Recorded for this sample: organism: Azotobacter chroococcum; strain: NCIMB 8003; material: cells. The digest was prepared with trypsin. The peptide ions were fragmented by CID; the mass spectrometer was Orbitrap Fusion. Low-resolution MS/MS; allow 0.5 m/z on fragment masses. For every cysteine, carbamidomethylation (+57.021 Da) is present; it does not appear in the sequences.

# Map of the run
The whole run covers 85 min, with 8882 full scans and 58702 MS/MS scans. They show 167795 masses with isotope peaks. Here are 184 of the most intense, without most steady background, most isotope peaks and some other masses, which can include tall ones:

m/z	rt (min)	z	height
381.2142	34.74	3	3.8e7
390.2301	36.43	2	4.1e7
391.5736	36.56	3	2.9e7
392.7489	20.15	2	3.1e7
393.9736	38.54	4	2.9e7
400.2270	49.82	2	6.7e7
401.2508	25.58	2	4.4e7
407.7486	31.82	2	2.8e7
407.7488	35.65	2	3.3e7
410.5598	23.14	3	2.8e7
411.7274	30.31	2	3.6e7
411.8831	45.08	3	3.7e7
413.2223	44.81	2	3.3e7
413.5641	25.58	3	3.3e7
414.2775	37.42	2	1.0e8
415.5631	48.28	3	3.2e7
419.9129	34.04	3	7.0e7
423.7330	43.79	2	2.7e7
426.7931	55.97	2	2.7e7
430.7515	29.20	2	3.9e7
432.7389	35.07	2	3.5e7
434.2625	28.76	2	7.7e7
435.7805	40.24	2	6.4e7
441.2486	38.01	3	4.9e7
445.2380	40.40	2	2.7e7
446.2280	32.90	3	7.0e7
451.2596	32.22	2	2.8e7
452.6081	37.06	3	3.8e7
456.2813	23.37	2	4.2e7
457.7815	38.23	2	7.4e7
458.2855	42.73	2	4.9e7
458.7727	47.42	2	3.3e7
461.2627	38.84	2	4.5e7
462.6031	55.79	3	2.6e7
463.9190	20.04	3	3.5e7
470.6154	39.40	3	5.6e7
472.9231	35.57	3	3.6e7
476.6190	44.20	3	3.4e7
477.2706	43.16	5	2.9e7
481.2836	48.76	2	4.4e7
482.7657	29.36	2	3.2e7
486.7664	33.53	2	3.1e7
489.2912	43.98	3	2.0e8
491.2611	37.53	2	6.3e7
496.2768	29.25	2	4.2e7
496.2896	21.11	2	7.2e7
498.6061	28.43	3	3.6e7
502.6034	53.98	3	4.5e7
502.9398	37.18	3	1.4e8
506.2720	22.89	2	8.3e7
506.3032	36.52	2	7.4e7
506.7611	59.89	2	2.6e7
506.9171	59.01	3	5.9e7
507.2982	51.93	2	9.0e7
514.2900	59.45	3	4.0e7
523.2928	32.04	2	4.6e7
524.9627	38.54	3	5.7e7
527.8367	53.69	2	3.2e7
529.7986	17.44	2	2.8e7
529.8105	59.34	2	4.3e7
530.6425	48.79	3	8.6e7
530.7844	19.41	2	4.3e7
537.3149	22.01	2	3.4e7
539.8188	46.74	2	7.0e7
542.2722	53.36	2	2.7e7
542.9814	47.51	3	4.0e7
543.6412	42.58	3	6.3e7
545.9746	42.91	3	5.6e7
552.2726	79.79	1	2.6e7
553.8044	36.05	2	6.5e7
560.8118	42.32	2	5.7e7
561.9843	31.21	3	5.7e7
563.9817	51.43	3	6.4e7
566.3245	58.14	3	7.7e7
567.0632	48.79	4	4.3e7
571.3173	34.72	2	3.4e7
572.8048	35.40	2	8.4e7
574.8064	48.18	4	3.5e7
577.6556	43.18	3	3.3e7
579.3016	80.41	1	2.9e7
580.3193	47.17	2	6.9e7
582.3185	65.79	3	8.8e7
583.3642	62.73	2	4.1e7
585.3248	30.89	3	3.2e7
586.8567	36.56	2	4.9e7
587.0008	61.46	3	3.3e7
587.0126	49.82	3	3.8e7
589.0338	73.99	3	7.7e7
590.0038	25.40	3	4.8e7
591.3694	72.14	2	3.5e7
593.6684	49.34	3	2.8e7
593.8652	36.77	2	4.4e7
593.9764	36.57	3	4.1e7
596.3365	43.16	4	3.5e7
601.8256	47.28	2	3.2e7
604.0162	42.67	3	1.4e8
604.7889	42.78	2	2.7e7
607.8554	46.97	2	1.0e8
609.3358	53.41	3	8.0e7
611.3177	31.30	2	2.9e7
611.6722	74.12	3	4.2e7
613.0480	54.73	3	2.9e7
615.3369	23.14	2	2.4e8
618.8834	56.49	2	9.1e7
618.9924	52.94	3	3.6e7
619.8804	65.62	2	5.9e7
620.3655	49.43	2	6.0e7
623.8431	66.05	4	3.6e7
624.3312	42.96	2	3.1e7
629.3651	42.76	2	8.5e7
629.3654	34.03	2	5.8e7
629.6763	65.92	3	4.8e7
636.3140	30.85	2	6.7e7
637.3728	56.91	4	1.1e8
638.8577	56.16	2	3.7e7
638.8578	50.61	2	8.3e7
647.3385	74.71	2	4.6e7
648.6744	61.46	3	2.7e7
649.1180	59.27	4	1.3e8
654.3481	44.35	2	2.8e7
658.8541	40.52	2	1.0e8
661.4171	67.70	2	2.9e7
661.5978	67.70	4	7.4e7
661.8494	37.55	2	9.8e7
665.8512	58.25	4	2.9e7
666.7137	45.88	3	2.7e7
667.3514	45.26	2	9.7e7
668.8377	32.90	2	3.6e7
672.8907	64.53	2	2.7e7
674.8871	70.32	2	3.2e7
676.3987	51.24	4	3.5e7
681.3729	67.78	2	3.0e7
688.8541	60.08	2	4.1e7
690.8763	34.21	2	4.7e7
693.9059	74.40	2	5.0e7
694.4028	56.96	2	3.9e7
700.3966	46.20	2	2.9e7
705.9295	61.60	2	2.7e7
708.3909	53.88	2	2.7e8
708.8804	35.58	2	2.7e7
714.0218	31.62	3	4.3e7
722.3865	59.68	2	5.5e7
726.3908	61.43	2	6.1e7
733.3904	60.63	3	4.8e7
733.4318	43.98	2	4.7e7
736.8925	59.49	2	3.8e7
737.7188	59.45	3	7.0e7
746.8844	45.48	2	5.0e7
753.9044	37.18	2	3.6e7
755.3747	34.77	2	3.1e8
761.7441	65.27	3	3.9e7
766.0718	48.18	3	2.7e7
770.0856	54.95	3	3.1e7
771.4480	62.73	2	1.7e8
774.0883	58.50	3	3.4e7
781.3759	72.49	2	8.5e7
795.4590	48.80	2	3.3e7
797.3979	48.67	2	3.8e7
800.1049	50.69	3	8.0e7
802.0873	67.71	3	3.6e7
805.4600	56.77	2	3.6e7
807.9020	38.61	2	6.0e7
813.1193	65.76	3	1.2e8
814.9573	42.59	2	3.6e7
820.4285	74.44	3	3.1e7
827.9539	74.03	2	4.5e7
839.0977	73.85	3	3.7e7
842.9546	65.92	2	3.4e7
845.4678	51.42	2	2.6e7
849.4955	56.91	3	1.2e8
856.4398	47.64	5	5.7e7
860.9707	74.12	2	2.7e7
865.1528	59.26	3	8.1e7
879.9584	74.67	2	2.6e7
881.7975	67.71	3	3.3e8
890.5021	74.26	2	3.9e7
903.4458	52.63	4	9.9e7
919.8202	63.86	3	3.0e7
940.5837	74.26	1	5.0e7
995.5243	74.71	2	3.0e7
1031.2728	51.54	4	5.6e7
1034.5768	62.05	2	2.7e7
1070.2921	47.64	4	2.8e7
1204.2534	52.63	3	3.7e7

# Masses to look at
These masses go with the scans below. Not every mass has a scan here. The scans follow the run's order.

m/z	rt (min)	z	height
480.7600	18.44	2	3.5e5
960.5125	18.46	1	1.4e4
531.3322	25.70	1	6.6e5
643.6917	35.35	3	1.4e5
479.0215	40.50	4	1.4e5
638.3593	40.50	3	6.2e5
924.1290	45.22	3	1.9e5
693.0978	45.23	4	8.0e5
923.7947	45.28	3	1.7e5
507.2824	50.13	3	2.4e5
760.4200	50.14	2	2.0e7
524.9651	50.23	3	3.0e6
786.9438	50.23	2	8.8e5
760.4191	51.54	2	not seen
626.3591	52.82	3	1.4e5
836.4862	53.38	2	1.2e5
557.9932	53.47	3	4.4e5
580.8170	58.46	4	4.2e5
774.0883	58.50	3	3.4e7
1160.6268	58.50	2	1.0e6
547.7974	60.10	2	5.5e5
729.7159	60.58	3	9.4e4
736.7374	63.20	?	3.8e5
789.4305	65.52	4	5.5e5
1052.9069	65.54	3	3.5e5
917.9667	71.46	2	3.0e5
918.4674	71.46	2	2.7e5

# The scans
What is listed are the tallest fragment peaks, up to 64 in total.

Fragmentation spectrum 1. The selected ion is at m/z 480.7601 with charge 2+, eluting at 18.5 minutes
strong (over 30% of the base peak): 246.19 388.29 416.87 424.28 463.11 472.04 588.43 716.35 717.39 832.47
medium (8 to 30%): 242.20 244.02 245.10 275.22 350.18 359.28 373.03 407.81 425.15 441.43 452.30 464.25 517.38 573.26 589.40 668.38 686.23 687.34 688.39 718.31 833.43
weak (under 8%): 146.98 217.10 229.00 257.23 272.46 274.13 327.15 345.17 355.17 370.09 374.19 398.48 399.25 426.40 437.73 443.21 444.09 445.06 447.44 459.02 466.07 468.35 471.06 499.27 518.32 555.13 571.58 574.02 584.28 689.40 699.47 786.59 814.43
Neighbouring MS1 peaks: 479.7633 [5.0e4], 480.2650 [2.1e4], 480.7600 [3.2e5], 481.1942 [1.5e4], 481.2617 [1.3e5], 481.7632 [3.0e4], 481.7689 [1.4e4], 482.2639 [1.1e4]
Matched peaks: y1 146.98 | b3 244.02 | y2-H2O 257.23 | y2 275.22 | a4 345.17 | y6-H2O²⁺ 350.18 | b4-H2O 355.17 | y6²⁺ 359.28 | b4 373.03 | b4+i 374.19 | y3 388.29 | b8²⁺ or y7-H2O²⁺ 407.81 | y7²⁺ 416.87 | b5 444.09 | y8²⁺ 452.30 | precursor-H2O²⁺ 472.04 | y4-H2O 499.27 | y4 517.38 | y4+i 518.32 | b6-H2O 555.13 | b6 573.26 | y5 588.43 | y5+i 589.40 | b7-H2O 668.38 | b7 686.23 | b7+i 687.34 | y6-H2O 699.47 | y6 717.39 | y6+i 718.31 | y7 832.47 | y7+i 833.43
Suggested sequence: GADEAELKK, very high

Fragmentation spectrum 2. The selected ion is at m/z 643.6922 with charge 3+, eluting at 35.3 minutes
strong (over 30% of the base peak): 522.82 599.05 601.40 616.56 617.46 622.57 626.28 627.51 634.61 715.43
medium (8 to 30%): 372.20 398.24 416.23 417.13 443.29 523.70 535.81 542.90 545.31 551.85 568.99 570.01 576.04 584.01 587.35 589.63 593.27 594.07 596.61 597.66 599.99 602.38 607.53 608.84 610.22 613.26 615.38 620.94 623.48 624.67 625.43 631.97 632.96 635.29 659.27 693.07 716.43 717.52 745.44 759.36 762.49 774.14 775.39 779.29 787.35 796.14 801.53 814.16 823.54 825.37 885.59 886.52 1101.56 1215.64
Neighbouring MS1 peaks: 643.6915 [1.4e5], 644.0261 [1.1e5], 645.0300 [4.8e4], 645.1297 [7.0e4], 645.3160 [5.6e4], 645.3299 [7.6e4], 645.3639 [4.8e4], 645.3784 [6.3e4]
Matched peaks: b3 or y3 417.13 | b10²⁺ 522.82 | y10²⁺ 535.81 | y4 or b4 545.31 | b12-H2O²⁺ 599.05 | y5 616.56 | y14²⁺ or b14²⁺ 693.07 | y6 715.43 | y6+i 716.43 | b6 745.44 | y8 885.59 | b11 1101.56
Suggested sequence: RLM[+15.9949]QEAGGNAGLVAKIER, very high

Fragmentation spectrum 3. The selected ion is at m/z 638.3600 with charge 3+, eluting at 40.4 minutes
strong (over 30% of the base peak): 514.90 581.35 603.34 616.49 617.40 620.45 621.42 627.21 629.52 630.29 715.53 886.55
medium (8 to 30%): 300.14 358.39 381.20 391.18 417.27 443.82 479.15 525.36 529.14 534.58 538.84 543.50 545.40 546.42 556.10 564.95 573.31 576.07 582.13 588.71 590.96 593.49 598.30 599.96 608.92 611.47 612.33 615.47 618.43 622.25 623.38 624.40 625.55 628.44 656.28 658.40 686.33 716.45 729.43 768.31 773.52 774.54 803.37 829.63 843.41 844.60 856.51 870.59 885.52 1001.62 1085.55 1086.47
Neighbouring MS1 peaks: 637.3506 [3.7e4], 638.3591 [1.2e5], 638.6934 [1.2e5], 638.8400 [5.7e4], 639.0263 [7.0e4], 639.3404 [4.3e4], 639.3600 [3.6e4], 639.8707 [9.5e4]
Against scan 2, this peptide measures about 16.00 Da lighter. The peaks in common include scan 2's y5, y6 and y8. Shifted by that mass, divided by the ion's charge: scan 2's b6 to 729.43, b10²⁺ to 514.90, b11 to 1085.55.
Matched peaks: y6²⁺ 358.39 | y3 417.27 | y9²⁺ or b9²⁺ 479.15 | b10²⁺ 514.90 | b11²⁺ 543.50 | y4 545.40 | y4+i 546.42 | b12-H2O²⁺ 590.96 | b12²⁺ 599.96 | y5 616.49 | y5+i 617.40 | b5 658.40 | y6 715.53 | y6+i 716.45 | b6 729.43 | b8 843.41 | y8 885.52 | b11 1085.55 | b11+i 1086.47
Suggested sequence: RLMQEAGGNAGLVAKIER, very high

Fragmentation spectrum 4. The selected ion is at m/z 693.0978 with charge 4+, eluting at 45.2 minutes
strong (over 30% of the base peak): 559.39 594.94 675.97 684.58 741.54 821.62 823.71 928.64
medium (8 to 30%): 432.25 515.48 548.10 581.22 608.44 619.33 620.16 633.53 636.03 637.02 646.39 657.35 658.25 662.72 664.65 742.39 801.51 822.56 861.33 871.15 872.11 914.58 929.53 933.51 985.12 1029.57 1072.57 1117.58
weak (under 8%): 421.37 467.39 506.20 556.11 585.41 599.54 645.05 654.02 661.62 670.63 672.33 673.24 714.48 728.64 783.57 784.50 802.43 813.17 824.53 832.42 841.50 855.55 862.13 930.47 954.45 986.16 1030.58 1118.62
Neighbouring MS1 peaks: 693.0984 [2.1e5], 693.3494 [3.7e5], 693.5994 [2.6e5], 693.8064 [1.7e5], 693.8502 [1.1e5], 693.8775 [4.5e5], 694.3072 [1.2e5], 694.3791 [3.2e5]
Matched peaks: b10²⁺ 515.48 | y13³⁺ 548.10 | y14³⁺ 581.22 | y10²⁺ 633.53 | b12-H2O²⁺ 636.03 | b12²⁺ 645.05 | y16³⁺ 657.35 | b7 714.48 | y12²⁺ 741.54 | b8 801.51 | b8+i 802.43 | y13²⁺ 821.62 | y21³⁺ 823.71 | y22³⁺ 861.33 | y14²⁺ 871.15 | b9 914.58 | y15²⁺ 928.64 | y16²⁺ 985.12 | b10 1029.57 | b10+i 1030.58
Suggested sequence: STLGKNISIDVCSECHPFYTGKQK, very low; STLGKNLSIDVCSECHPFYTGKQK, very low; STIGKNISLDVCSECHPFYTGKQK, very low; STLGKNLSLDVCSECHPFYTGKQK, very low
These differ only by I and L, which have the same mass.

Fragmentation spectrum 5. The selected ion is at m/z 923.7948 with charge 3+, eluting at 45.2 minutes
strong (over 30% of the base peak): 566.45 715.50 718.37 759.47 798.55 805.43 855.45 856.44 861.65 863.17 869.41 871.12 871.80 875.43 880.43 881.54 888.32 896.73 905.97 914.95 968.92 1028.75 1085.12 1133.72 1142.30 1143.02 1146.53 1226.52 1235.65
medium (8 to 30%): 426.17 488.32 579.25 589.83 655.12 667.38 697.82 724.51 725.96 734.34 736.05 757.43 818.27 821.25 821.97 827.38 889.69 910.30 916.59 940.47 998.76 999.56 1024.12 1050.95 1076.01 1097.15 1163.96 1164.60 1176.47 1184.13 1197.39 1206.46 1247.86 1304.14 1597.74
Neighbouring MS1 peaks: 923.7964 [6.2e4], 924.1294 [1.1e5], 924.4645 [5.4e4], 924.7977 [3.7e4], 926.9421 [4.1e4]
Matched peaks: y6 724.51 | y14²⁺ 871.12 | y7 871.80 | b23³⁺ 875.43 | b9 914.95 | y8 968.92 | y17²⁺ 1028.75 | y18²⁺ 1085.12 | y19²⁺ 1142.30 | y20-H2O²⁺ 1197.39 | y20²⁺ 1206.46 | y10-H2O 1247.86
Suggested sequence: STLGKNISIDVCSECHPFYTGKQK, very low; STLGKNLSIDVCSECHPFYTGKQK, very low; STIGKNISLDVCSECHPFYTGKQK, very low; STLGKNLSLDVCSECHPFYTGKQK, very low
These differ only by I and L, which have the same mass.

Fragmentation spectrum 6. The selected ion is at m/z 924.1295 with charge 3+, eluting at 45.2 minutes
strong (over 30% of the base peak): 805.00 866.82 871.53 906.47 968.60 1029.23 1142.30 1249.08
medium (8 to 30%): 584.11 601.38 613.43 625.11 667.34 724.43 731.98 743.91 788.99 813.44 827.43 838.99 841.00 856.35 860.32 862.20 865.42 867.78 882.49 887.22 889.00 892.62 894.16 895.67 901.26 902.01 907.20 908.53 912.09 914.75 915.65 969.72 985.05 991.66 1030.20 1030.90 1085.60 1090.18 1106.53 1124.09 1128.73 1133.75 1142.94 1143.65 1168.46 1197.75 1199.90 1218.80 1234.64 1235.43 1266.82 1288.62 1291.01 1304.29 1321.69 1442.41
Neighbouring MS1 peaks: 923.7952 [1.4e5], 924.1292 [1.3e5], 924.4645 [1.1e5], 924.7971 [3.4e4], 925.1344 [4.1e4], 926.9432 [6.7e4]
Matched peaks: b6 601.38 | y6 724.43 | b14-H2O²⁺ 743.91 | y7 871.53 | b16-H2O²⁺ 892.62 | y8 968.60 | y8+i 969.72 | y16²⁺ 985.05 | b11 1128.73 | y19²⁺ 1142.30 | y21²⁺ 1234.64 | b12 1288.62
Suggested sequence: STLGKNISIDVCSECHPFYTGKQK as its M+1 isotope, low; STLGKNLSIDVCSECHPFYTGKQK as its M+1 isotope, low
These differ only by I and L, which have the same mass.

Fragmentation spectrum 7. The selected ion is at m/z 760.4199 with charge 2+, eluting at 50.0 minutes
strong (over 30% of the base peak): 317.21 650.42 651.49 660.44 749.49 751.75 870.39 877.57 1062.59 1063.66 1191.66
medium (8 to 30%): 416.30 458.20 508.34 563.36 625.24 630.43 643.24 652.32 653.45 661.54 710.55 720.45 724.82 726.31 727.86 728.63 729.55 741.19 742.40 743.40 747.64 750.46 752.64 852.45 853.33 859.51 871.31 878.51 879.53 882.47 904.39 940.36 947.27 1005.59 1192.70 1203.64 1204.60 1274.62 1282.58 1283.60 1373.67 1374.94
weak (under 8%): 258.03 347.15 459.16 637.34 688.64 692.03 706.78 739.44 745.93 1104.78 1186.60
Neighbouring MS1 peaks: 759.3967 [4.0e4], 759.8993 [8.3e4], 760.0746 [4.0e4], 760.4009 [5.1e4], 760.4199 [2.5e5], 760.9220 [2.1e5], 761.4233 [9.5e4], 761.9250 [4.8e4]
Matched peaks: y3 317.21 | y4 416.30 | b4 458.20 | b4+i 459.16 | y5 563.36 | b6-H2O 625.24 | b6 643.24 | y6 650.42 | y12-H2O²⁺ 651.49 | y12²⁺ 660.44 | y7 749.49 | y7+i 750.46 | precursor-H2O²⁺ 751.75 | b8-H2O 852.45 | y8-H2O 859.51 | b8 870.39 | b8+i 871.31 | y8 877.57 | y8+i 878.51 | b9-NH3 940.36 | y9 1005.59 | y10 1062.59 | y10+i 1063.66 | b11-NH3 1186.60 | y11 1191.66 | y11+i 1192.70 | b11 1203.64 | b11+i 1204.60 | b12 1274.62 | b13 1373.67
Suggested sequence: SLQEGQQVSFVAVK, very high

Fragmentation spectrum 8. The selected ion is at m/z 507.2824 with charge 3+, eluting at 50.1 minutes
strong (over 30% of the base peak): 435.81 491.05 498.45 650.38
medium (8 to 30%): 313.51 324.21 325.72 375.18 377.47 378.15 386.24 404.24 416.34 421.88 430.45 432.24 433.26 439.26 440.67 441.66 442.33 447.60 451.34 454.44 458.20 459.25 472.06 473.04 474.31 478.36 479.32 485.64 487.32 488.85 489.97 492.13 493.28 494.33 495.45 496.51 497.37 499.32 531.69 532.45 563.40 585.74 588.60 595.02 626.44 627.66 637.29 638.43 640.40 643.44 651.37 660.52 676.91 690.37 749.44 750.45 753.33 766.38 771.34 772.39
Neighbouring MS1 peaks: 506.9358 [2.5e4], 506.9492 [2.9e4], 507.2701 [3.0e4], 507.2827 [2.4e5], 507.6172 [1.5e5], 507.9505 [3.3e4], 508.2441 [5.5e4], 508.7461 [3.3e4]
Same neutral mass as scan 7, in a different charge state and at about the same time. The peaks in common include that scan's b4, b6, y4, y5, y6, y7 and y12²⁺.
Matched peaks: y7²⁺ 375.18 | b7²⁺ 386.24 | y4 416.34 | b8²⁺ 435.81 | y8²⁺ 439.26 | b4 458.20 | b9²⁺ 479.32 | y5 563.40 | b6 643.44 | y6 650.38 | y6+i 651.37 | y12²⁺ 660.52 | y7 749.44 | y7+i 750.45 | b7 771.34 | b7+i 772.39
Suggested sequence: SLQEGQQVSFVAVK, very high

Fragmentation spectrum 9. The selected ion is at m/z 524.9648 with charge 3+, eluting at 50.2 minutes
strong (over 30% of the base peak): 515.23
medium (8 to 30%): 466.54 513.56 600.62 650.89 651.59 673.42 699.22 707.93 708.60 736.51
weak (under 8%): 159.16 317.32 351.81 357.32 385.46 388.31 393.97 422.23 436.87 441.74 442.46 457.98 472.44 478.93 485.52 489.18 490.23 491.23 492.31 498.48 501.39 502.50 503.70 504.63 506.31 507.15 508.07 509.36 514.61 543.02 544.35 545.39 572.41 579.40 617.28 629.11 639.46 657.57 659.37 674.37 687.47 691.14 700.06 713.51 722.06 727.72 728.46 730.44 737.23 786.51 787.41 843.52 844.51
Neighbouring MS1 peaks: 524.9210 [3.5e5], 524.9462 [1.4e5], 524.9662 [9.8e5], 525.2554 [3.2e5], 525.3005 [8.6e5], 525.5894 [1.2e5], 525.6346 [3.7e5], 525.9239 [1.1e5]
Matched peaks: y7²⁺ 393.97 | y13-H2O³⁺ 466.54 | b10²⁺ 515.23 | y10²⁺ 543.02 | y5 544.35 | y5+i 545.39 | b11²⁺ 572.41 | y11²⁺ 600.62 | b12²⁺ 629.11 | y12²⁺ 650.89 | y6 673.42 | y6+i 674.37 | y13-H2O²⁺ or y13-NH3²⁺ 699.22 | y13²⁺ 707.93 | y14²⁺ 736.51 | b8 787.41 | y8 843.52 | y8+i 844.51
Suggested sequence: TGNTDKLGLENIGLK, very high

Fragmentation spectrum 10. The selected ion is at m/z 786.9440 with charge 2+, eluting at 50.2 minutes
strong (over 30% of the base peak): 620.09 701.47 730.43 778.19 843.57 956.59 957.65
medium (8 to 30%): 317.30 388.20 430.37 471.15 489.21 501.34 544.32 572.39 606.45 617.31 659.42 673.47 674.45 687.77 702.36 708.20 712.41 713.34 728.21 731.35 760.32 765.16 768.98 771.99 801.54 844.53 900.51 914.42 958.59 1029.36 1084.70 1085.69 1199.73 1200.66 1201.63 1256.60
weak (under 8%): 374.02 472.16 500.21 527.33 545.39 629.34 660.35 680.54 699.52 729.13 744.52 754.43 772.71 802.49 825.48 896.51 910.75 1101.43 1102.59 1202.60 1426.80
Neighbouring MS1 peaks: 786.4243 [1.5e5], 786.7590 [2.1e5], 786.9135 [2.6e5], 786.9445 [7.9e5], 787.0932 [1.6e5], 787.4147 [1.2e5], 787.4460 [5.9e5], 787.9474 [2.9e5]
The same neutral mass as scan 9, in a different charge state and at about the same time. The peaks in common include scan 9's b11²⁺, y5, y6, y8 and y13²⁺.
Matched peaks: y3 317.30 | y4 430.37 | b5-H2O 471.15 | b5 489.21 | y5-NH3 527.33 | y5 544.32 | y5+i 545.39 | b11²⁺ 572.39 | b6 617.31 | y6 673.47 | y13²⁺ 708.20 | b7-H2O 712.41 | b7 730.43 | b7+i 731.35 | precursor-H2O²⁺ 778.19 | y8-H2O 825.48 | y8 843.57 | y8+i 844.53 | b9 900.51 | y9 956.59 | y9+i 957.65 | y10 1084.70 | y10+i 1085.69 | y11 1199.73 | y11+i 1200.66 | b12 1256.60 | b14 1426.80
Suggested sequence: TGNTDKLGLENIGLK, very high

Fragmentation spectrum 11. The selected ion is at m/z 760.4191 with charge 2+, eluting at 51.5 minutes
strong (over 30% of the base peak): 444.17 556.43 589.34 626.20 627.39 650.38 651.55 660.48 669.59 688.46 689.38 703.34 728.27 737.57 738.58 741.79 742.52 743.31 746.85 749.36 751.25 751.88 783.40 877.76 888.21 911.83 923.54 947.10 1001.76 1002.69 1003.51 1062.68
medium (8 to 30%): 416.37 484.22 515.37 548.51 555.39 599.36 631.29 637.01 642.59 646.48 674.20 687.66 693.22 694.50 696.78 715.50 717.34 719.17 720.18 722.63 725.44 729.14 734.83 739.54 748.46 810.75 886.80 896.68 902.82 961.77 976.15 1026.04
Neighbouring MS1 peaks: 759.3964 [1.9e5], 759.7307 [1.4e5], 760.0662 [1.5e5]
Same precursor as scan 7, but 2 min later. Shared peaks include scan 7's y4, y6, y7, y10 and y12²⁺.
Matched peaks: y4 416.37 | b5 515.37 | y6 650.38 | y12²⁺ 660.48 | y7 749.36 | precursor-H2O²⁺ 751.25 | y10 1062.68
Suggested sequence: SLQEGQQVSFVAVK, very high

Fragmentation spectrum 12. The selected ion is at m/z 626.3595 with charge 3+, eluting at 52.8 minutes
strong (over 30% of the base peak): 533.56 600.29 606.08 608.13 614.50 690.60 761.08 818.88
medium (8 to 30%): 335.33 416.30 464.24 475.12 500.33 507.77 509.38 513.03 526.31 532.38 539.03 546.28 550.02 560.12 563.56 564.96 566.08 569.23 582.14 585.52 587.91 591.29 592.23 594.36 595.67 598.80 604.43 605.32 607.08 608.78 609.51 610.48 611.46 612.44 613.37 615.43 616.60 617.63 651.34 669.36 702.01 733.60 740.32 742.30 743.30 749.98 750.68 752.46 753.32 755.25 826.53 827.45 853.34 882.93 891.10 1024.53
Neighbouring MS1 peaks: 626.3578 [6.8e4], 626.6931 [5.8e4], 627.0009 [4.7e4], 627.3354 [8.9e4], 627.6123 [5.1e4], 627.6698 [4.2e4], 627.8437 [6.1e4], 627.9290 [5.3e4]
Matched peaks: y4 475.12 | b9²⁺ 513.03 | b10²⁺ 569.23 | y5 612.44 | y6-H2O 651.34 | y6 669.36 | b13²⁺ 702.01 | y7 740.32 | y15²⁺ 818.88 | y8 853.34 | b9 1024.53
Suggested sequence: IQAIREALELAGHSNVR, high

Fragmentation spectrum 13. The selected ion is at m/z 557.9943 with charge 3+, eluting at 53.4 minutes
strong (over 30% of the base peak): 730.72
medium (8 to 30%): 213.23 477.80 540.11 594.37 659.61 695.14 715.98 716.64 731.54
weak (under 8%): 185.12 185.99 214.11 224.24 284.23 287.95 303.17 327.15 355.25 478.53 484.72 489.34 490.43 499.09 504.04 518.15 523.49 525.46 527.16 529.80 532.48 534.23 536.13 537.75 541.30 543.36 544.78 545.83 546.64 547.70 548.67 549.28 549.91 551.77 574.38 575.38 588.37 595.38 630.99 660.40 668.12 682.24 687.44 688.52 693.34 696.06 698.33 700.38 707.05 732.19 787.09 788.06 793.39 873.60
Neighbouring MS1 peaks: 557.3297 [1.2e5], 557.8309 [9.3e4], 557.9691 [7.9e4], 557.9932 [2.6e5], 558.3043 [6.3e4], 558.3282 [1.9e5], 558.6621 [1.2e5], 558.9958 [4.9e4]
Matched peaks: a2 185.12 | b2 213.23 | b3 284.23 | b4 355.25 | b11²⁺ 490.43 | b12²⁺ 540.11 | y6 594.37 | y6+i 595.38 | y13²⁺ 630.99 | y14²⁺ 659.61 | y15²⁺ 695.14 | y16²⁺ 730.72 | y17²⁺ 787.09
Suggested sequence: VLAAGGDPAKVVFSGVGK, very high

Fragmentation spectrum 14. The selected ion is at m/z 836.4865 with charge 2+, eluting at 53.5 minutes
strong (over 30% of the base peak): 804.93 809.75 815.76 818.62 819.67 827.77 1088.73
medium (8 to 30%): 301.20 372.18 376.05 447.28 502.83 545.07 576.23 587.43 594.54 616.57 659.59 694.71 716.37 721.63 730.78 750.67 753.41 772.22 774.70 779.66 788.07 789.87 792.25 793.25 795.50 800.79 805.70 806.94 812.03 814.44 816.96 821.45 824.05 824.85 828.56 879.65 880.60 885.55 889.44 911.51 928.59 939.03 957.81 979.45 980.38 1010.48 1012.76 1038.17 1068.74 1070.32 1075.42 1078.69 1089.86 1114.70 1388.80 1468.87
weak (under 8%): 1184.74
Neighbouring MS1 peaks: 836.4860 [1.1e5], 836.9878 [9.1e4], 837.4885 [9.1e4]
Matched peaks: y5 447.28 | y11²⁺ 545.07 | y6-H2O 576.23 | y6 594.54 | y14²⁺ 659.59 | y8 792.25 | precursor-H2O²⁺ 827.77 | b11 979.45 | b12 1078.69 | y11 1088.73 | y11+i 1089.86 | y15 1388.80 | b16 1468.87
Suggested sequence: VLAAGGDPAKVVFSGVGK, very high

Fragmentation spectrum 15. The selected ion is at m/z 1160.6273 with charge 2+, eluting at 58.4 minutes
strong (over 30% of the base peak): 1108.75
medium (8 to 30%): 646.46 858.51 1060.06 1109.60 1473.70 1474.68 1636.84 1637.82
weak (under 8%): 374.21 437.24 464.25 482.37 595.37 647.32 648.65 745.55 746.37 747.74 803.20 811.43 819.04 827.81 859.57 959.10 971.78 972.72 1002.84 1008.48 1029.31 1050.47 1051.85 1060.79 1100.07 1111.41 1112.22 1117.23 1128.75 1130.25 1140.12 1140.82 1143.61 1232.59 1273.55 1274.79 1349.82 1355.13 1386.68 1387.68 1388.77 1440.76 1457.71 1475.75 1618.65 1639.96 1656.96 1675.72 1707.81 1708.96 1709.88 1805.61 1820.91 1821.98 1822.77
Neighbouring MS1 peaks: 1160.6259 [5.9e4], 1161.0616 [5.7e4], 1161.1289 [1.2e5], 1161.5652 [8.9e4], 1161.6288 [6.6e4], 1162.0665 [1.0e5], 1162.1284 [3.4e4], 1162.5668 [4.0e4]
Matched peaks: y3 374.21 | b5-H2O 482.37 | b6-H2O 595.37 | y6 646.46 | y6+i 647.32 | y7 745.55 | y7+i 746.37 | y15²⁺ 819.04 | y8 858.51 | y8+i 859.57 | y20²⁺ 1060.06 | y13 1386.68 | y14 1473.70 | y14+i 1474.68 | y15 1636.84 | y15+i 1637.82 | y16 1707.81 | y16+i 1708.96 | y17 1820.91 | y17+i 1821.98
Suggested sequence: TTPSIIAYSNDGEILVGQSAKR, very high

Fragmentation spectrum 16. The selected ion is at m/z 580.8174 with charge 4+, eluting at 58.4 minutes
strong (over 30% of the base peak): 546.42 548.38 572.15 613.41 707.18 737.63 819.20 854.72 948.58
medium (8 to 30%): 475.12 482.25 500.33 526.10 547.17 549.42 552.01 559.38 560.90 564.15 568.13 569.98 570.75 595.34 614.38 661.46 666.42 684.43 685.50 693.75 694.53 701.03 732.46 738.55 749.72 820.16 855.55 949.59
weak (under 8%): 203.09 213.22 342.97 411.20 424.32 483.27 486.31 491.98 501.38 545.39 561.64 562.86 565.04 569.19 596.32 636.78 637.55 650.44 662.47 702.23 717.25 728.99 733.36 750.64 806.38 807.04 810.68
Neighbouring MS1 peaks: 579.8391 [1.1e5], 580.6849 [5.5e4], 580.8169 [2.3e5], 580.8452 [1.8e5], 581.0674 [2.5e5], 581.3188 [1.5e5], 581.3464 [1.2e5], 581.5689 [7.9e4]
Matched peaks: b2 203.09 | b5-H2O 482.25 | b5-H2O+i 483.27 | b5 500.33 | b5+i 501.38 | y15³⁺ 546.42 | b6-H2O 595.34 | b6-H2O+i 596.32 | b6 613.41 | b6+i 614.38 | b7-H2O or b13-H2O²⁺ 666.42 | b7 684.43 | b7+i 685.50 | y13²⁺ 693.75 | y20³⁺ 707.18 | y14²⁺ 737.63 | y15²⁺ 819.20 | y16²⁺ 854.72
Suggested sequence: TTPSIIAYSNDGEILVGQSAKR, high

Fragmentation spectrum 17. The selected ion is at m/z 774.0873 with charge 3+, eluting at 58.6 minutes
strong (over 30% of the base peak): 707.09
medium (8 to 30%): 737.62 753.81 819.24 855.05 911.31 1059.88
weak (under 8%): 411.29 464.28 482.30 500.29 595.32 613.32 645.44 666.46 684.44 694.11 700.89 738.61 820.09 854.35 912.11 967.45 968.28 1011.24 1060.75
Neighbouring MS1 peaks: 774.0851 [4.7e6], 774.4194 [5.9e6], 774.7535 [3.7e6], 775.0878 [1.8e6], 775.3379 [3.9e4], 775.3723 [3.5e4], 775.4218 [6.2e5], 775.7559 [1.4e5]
The same neutral mass as scan 16, in a different charge state and at about the same time. Shared peaks include scan 16's y13²⁺, y14²⁺, y15²⁺, y16²⁺ and y20³⁺.
Matched peaks: b5-H2O 482.30 | y13²⁺ 694.11 | y20³⁺ 707.09 | y14²⁺ 737.62 | y15²⁺ 819.24 | y16²⁺ 854.35 | y17²⁺ 911.31 | y20²⁺ 1059.88
Suggested sequence: TTPSIIAYSNDGEILVGQSAKR, high

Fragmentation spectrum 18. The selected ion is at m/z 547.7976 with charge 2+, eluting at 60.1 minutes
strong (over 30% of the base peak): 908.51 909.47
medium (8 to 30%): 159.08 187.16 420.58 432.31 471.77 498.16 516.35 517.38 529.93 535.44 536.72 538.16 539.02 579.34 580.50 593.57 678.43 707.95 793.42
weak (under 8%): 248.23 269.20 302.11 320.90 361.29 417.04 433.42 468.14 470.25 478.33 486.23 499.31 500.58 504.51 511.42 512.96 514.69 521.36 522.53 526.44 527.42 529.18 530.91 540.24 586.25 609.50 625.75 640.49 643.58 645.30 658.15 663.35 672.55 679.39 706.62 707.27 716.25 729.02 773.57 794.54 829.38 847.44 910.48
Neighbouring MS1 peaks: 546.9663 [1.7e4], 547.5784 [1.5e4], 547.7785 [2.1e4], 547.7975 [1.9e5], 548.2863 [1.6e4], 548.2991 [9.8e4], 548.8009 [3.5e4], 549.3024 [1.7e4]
Matched peaks: a2 159.08 | b2 187.16 | y2 248.23 | b3 302.11 | y3 361.29 | y4 432.31 | b5-H2O 498.16 | b5-H2O+i 499.31 | b5 516.35 | precursor-H2O²⁺ 539.02 | y5 579.34 | b6-H2O 645.30 | b6 663.35 | y6 678.43 | y6+i 679.39 | b7-H2O 716.25 | y7 793.42 | y7+i 794.54 | b8-H2O 829.38 | b8 847.44 | y8 908.51 | y8+i 909.47
Suggested sequence: SVDDVFALTK, very high

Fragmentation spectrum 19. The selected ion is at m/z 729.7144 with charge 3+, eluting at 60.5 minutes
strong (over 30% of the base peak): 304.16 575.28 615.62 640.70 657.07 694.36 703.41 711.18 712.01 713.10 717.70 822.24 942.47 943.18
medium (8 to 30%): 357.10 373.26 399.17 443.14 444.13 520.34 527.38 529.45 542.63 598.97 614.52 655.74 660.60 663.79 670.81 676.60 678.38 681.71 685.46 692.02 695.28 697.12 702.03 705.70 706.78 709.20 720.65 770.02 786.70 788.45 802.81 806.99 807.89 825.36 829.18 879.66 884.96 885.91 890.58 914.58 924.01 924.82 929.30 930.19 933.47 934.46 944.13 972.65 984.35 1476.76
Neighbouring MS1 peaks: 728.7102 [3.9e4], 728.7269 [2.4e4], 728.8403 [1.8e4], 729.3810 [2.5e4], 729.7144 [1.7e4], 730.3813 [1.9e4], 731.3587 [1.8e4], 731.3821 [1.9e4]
Matched peaks: y2 304.16 | y5 575.28 | b11²⁺ 681.71 | y17³⁺ 692.02 | y6-H2O 694.36 | y6-H2O+i 695.28 | y6 712.01 | b13²⁺ 806.99 | y7 825.36 | b15²⁺ 884.96 | b16-H2O²⁺ 933.47 | b16²⁺ 942.47
Suggested sequence: NLPRPYVMLYDLHGVDER, low

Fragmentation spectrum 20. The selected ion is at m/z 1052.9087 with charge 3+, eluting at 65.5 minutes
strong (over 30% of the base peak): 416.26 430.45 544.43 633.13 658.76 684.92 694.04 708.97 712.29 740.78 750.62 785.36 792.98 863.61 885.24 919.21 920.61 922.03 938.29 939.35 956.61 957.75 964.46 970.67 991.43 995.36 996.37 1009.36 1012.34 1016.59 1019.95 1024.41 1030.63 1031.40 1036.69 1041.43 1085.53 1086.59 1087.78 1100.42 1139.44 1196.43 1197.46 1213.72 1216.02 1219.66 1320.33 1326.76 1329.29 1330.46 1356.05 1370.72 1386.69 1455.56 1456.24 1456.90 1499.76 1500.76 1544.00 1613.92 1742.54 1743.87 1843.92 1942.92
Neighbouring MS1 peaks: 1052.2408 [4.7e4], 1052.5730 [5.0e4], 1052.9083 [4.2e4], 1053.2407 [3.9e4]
Matched peaks: y4 416.26 | y5 544.43 | b13²⁺ 694.04 | b14²⁺ 750.62 | y16²⁺ 885.24 | y17²⁺ 920.61 | y9 956.61 | b27³⁺ 970.67 | b10 1030.63 | y10 1085.53 | y10+i 1086.59 | b20²⁺ 1100.42 | y11 1213.72 | y12 1326.76 | b13 1386.69 | b27²⁺ 1455.56 | b14 1499.76
Suggested sequence: SVLEAENSAEREALLESLQEGQQVKGIVK as its M+2 isotope, high

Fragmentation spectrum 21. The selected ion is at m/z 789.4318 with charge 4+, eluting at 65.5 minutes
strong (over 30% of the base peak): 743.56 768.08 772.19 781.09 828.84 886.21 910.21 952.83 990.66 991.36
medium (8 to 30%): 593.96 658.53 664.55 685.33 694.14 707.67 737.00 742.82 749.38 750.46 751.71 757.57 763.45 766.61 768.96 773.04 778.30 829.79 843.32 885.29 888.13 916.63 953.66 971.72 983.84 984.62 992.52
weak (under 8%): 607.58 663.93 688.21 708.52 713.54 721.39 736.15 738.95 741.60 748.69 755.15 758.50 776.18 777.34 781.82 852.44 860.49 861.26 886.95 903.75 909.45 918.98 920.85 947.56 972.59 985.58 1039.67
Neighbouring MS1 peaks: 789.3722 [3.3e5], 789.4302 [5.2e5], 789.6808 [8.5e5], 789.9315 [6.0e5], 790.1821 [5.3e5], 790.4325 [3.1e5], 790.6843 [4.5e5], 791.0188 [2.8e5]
Matched peaks: b11²⁺ 593.96 | b12²⁺ 658.53 | b7 743.56 | y14²⁺ 772.19 | y15²⁺ 828.84 | y16²⁺ 885.29 | y24³⁺ 886.21 | y26³⁺ 952.83 | b18²⁺ 971.72
Suggested sequence: SVLEAENSAEREALLESLQEGQQVKGIVK, very high

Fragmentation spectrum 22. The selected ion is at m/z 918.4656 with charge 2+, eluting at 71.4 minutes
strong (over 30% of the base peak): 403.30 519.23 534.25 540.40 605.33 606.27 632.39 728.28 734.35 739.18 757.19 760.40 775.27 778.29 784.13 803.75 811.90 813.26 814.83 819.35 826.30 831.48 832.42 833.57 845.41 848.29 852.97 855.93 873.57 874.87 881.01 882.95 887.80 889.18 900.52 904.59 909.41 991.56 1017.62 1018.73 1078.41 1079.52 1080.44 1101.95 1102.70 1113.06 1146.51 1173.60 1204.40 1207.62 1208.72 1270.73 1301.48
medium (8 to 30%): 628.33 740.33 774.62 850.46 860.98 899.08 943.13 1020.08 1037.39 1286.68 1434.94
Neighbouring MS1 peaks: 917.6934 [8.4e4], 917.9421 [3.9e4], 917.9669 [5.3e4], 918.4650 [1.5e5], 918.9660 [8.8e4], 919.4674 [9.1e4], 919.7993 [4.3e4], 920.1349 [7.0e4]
Matched peaks: y3 403.30 | y4 534.25 | y5 605.33 | y5+i 606.27 | b6 628.33 | y6 734.35 | y15²⁺ 811.90 | y7 833.57 | y8 904.59 | y9 991.56 | y10 1078.41 | y10+i 1079.52 | y11 1207.62
Suggested sequence: LVATGWESSAVEAMVER as its M+1 isotope, very high

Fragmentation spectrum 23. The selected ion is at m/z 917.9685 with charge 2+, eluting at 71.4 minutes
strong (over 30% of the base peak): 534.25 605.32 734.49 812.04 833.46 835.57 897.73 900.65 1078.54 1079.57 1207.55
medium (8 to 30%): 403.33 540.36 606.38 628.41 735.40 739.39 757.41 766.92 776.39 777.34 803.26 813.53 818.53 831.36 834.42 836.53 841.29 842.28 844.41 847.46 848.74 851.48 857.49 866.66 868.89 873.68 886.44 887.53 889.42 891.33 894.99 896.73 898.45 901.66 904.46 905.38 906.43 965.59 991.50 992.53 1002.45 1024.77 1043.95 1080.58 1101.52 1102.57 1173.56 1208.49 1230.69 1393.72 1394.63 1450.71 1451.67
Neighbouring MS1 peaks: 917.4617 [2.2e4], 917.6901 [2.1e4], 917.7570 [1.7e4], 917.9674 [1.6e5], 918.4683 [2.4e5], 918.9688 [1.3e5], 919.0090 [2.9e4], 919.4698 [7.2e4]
Matched peaks: y3 403.33 | y4 534.25 | y5 605.32 | y5+i 606.38 | b6 628.41 | y6 734.49 | y6+i 735.40 | b7-H2O 739.39 | b7 757.41 | y14²⁺ 776.39 | y15²⁺ 812.04 | y7 833.46 | y7+i 834.42 | b8 844.41 | y8-H2O 886.44 | y8 904.46 | y8+i 905.38 | y9 991.50 | y9+i 992.53 | b10 1002.45 | y10 1078.54 | y10+i 1079.57 | b11 1101.52 | y11 1207.55 | y11+i 1208.49 | b12 1230.69 | y12 1393.72 | y12+i 1394.63 | y13 1450.71 | y13+i 1451.67
Suggested sequence: LVATGWESSAVEAMVER, very high

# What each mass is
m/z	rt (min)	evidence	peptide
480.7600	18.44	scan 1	GADEAELKK
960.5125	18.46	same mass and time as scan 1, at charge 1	GADEAELKK
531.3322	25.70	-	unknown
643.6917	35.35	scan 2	RLM[+15.9949]QEAGGNAGLVAKIER
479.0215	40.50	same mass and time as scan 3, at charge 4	RLMQEAGGNAGLVAKIER
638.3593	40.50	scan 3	RLMQEAGGNAGLVAKIER
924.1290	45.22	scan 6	STLGKNISIDVCSECHPFYTGKQK as its M+1 isotope (I or L uncertain)
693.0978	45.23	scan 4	STLGKNISIDVCSECHPFYTGKQK (I or L uncertain)
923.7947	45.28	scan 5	STLGKNISIDVCSECHPFYTGKQK (I or L uncertain)
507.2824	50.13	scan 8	SLQEGQQVSFVAVK
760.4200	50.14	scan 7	SLQEGQQVSFVAVK
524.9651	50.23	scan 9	TGNTDKLGLENIGLK
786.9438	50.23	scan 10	TGNTDKLGLENIGLK
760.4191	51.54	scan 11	SLQEGQQVSFVAVK
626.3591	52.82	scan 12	IQAIREALELAGHSNVR
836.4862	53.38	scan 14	VLAAGGDPAKVVFSGVGK
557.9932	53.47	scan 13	VLAAGGDPAKVVFSGVGK
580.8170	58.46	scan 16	TTPSIIAYSNDGEILVGQSAKR
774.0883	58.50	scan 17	TTPSIIAYSNDGEILVGQSAKR
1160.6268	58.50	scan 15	TTPSIIAYSNDGEILVGQSAKR
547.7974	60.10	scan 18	SVDDVFALTK
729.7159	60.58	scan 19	NLPRPYVMLYDLHGVDER (uncertain)
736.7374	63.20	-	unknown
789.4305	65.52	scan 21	SVLEAENSAEREALLESLQEGQQVKGIVK
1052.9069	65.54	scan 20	SVLEAENSAEREALLESLQEGQQVKGIVK as its M+2 isotope
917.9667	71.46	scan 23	LVATGWESSAVEAMVER
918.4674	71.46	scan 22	LVATGWESSAVEAMVER as its M+1 isotope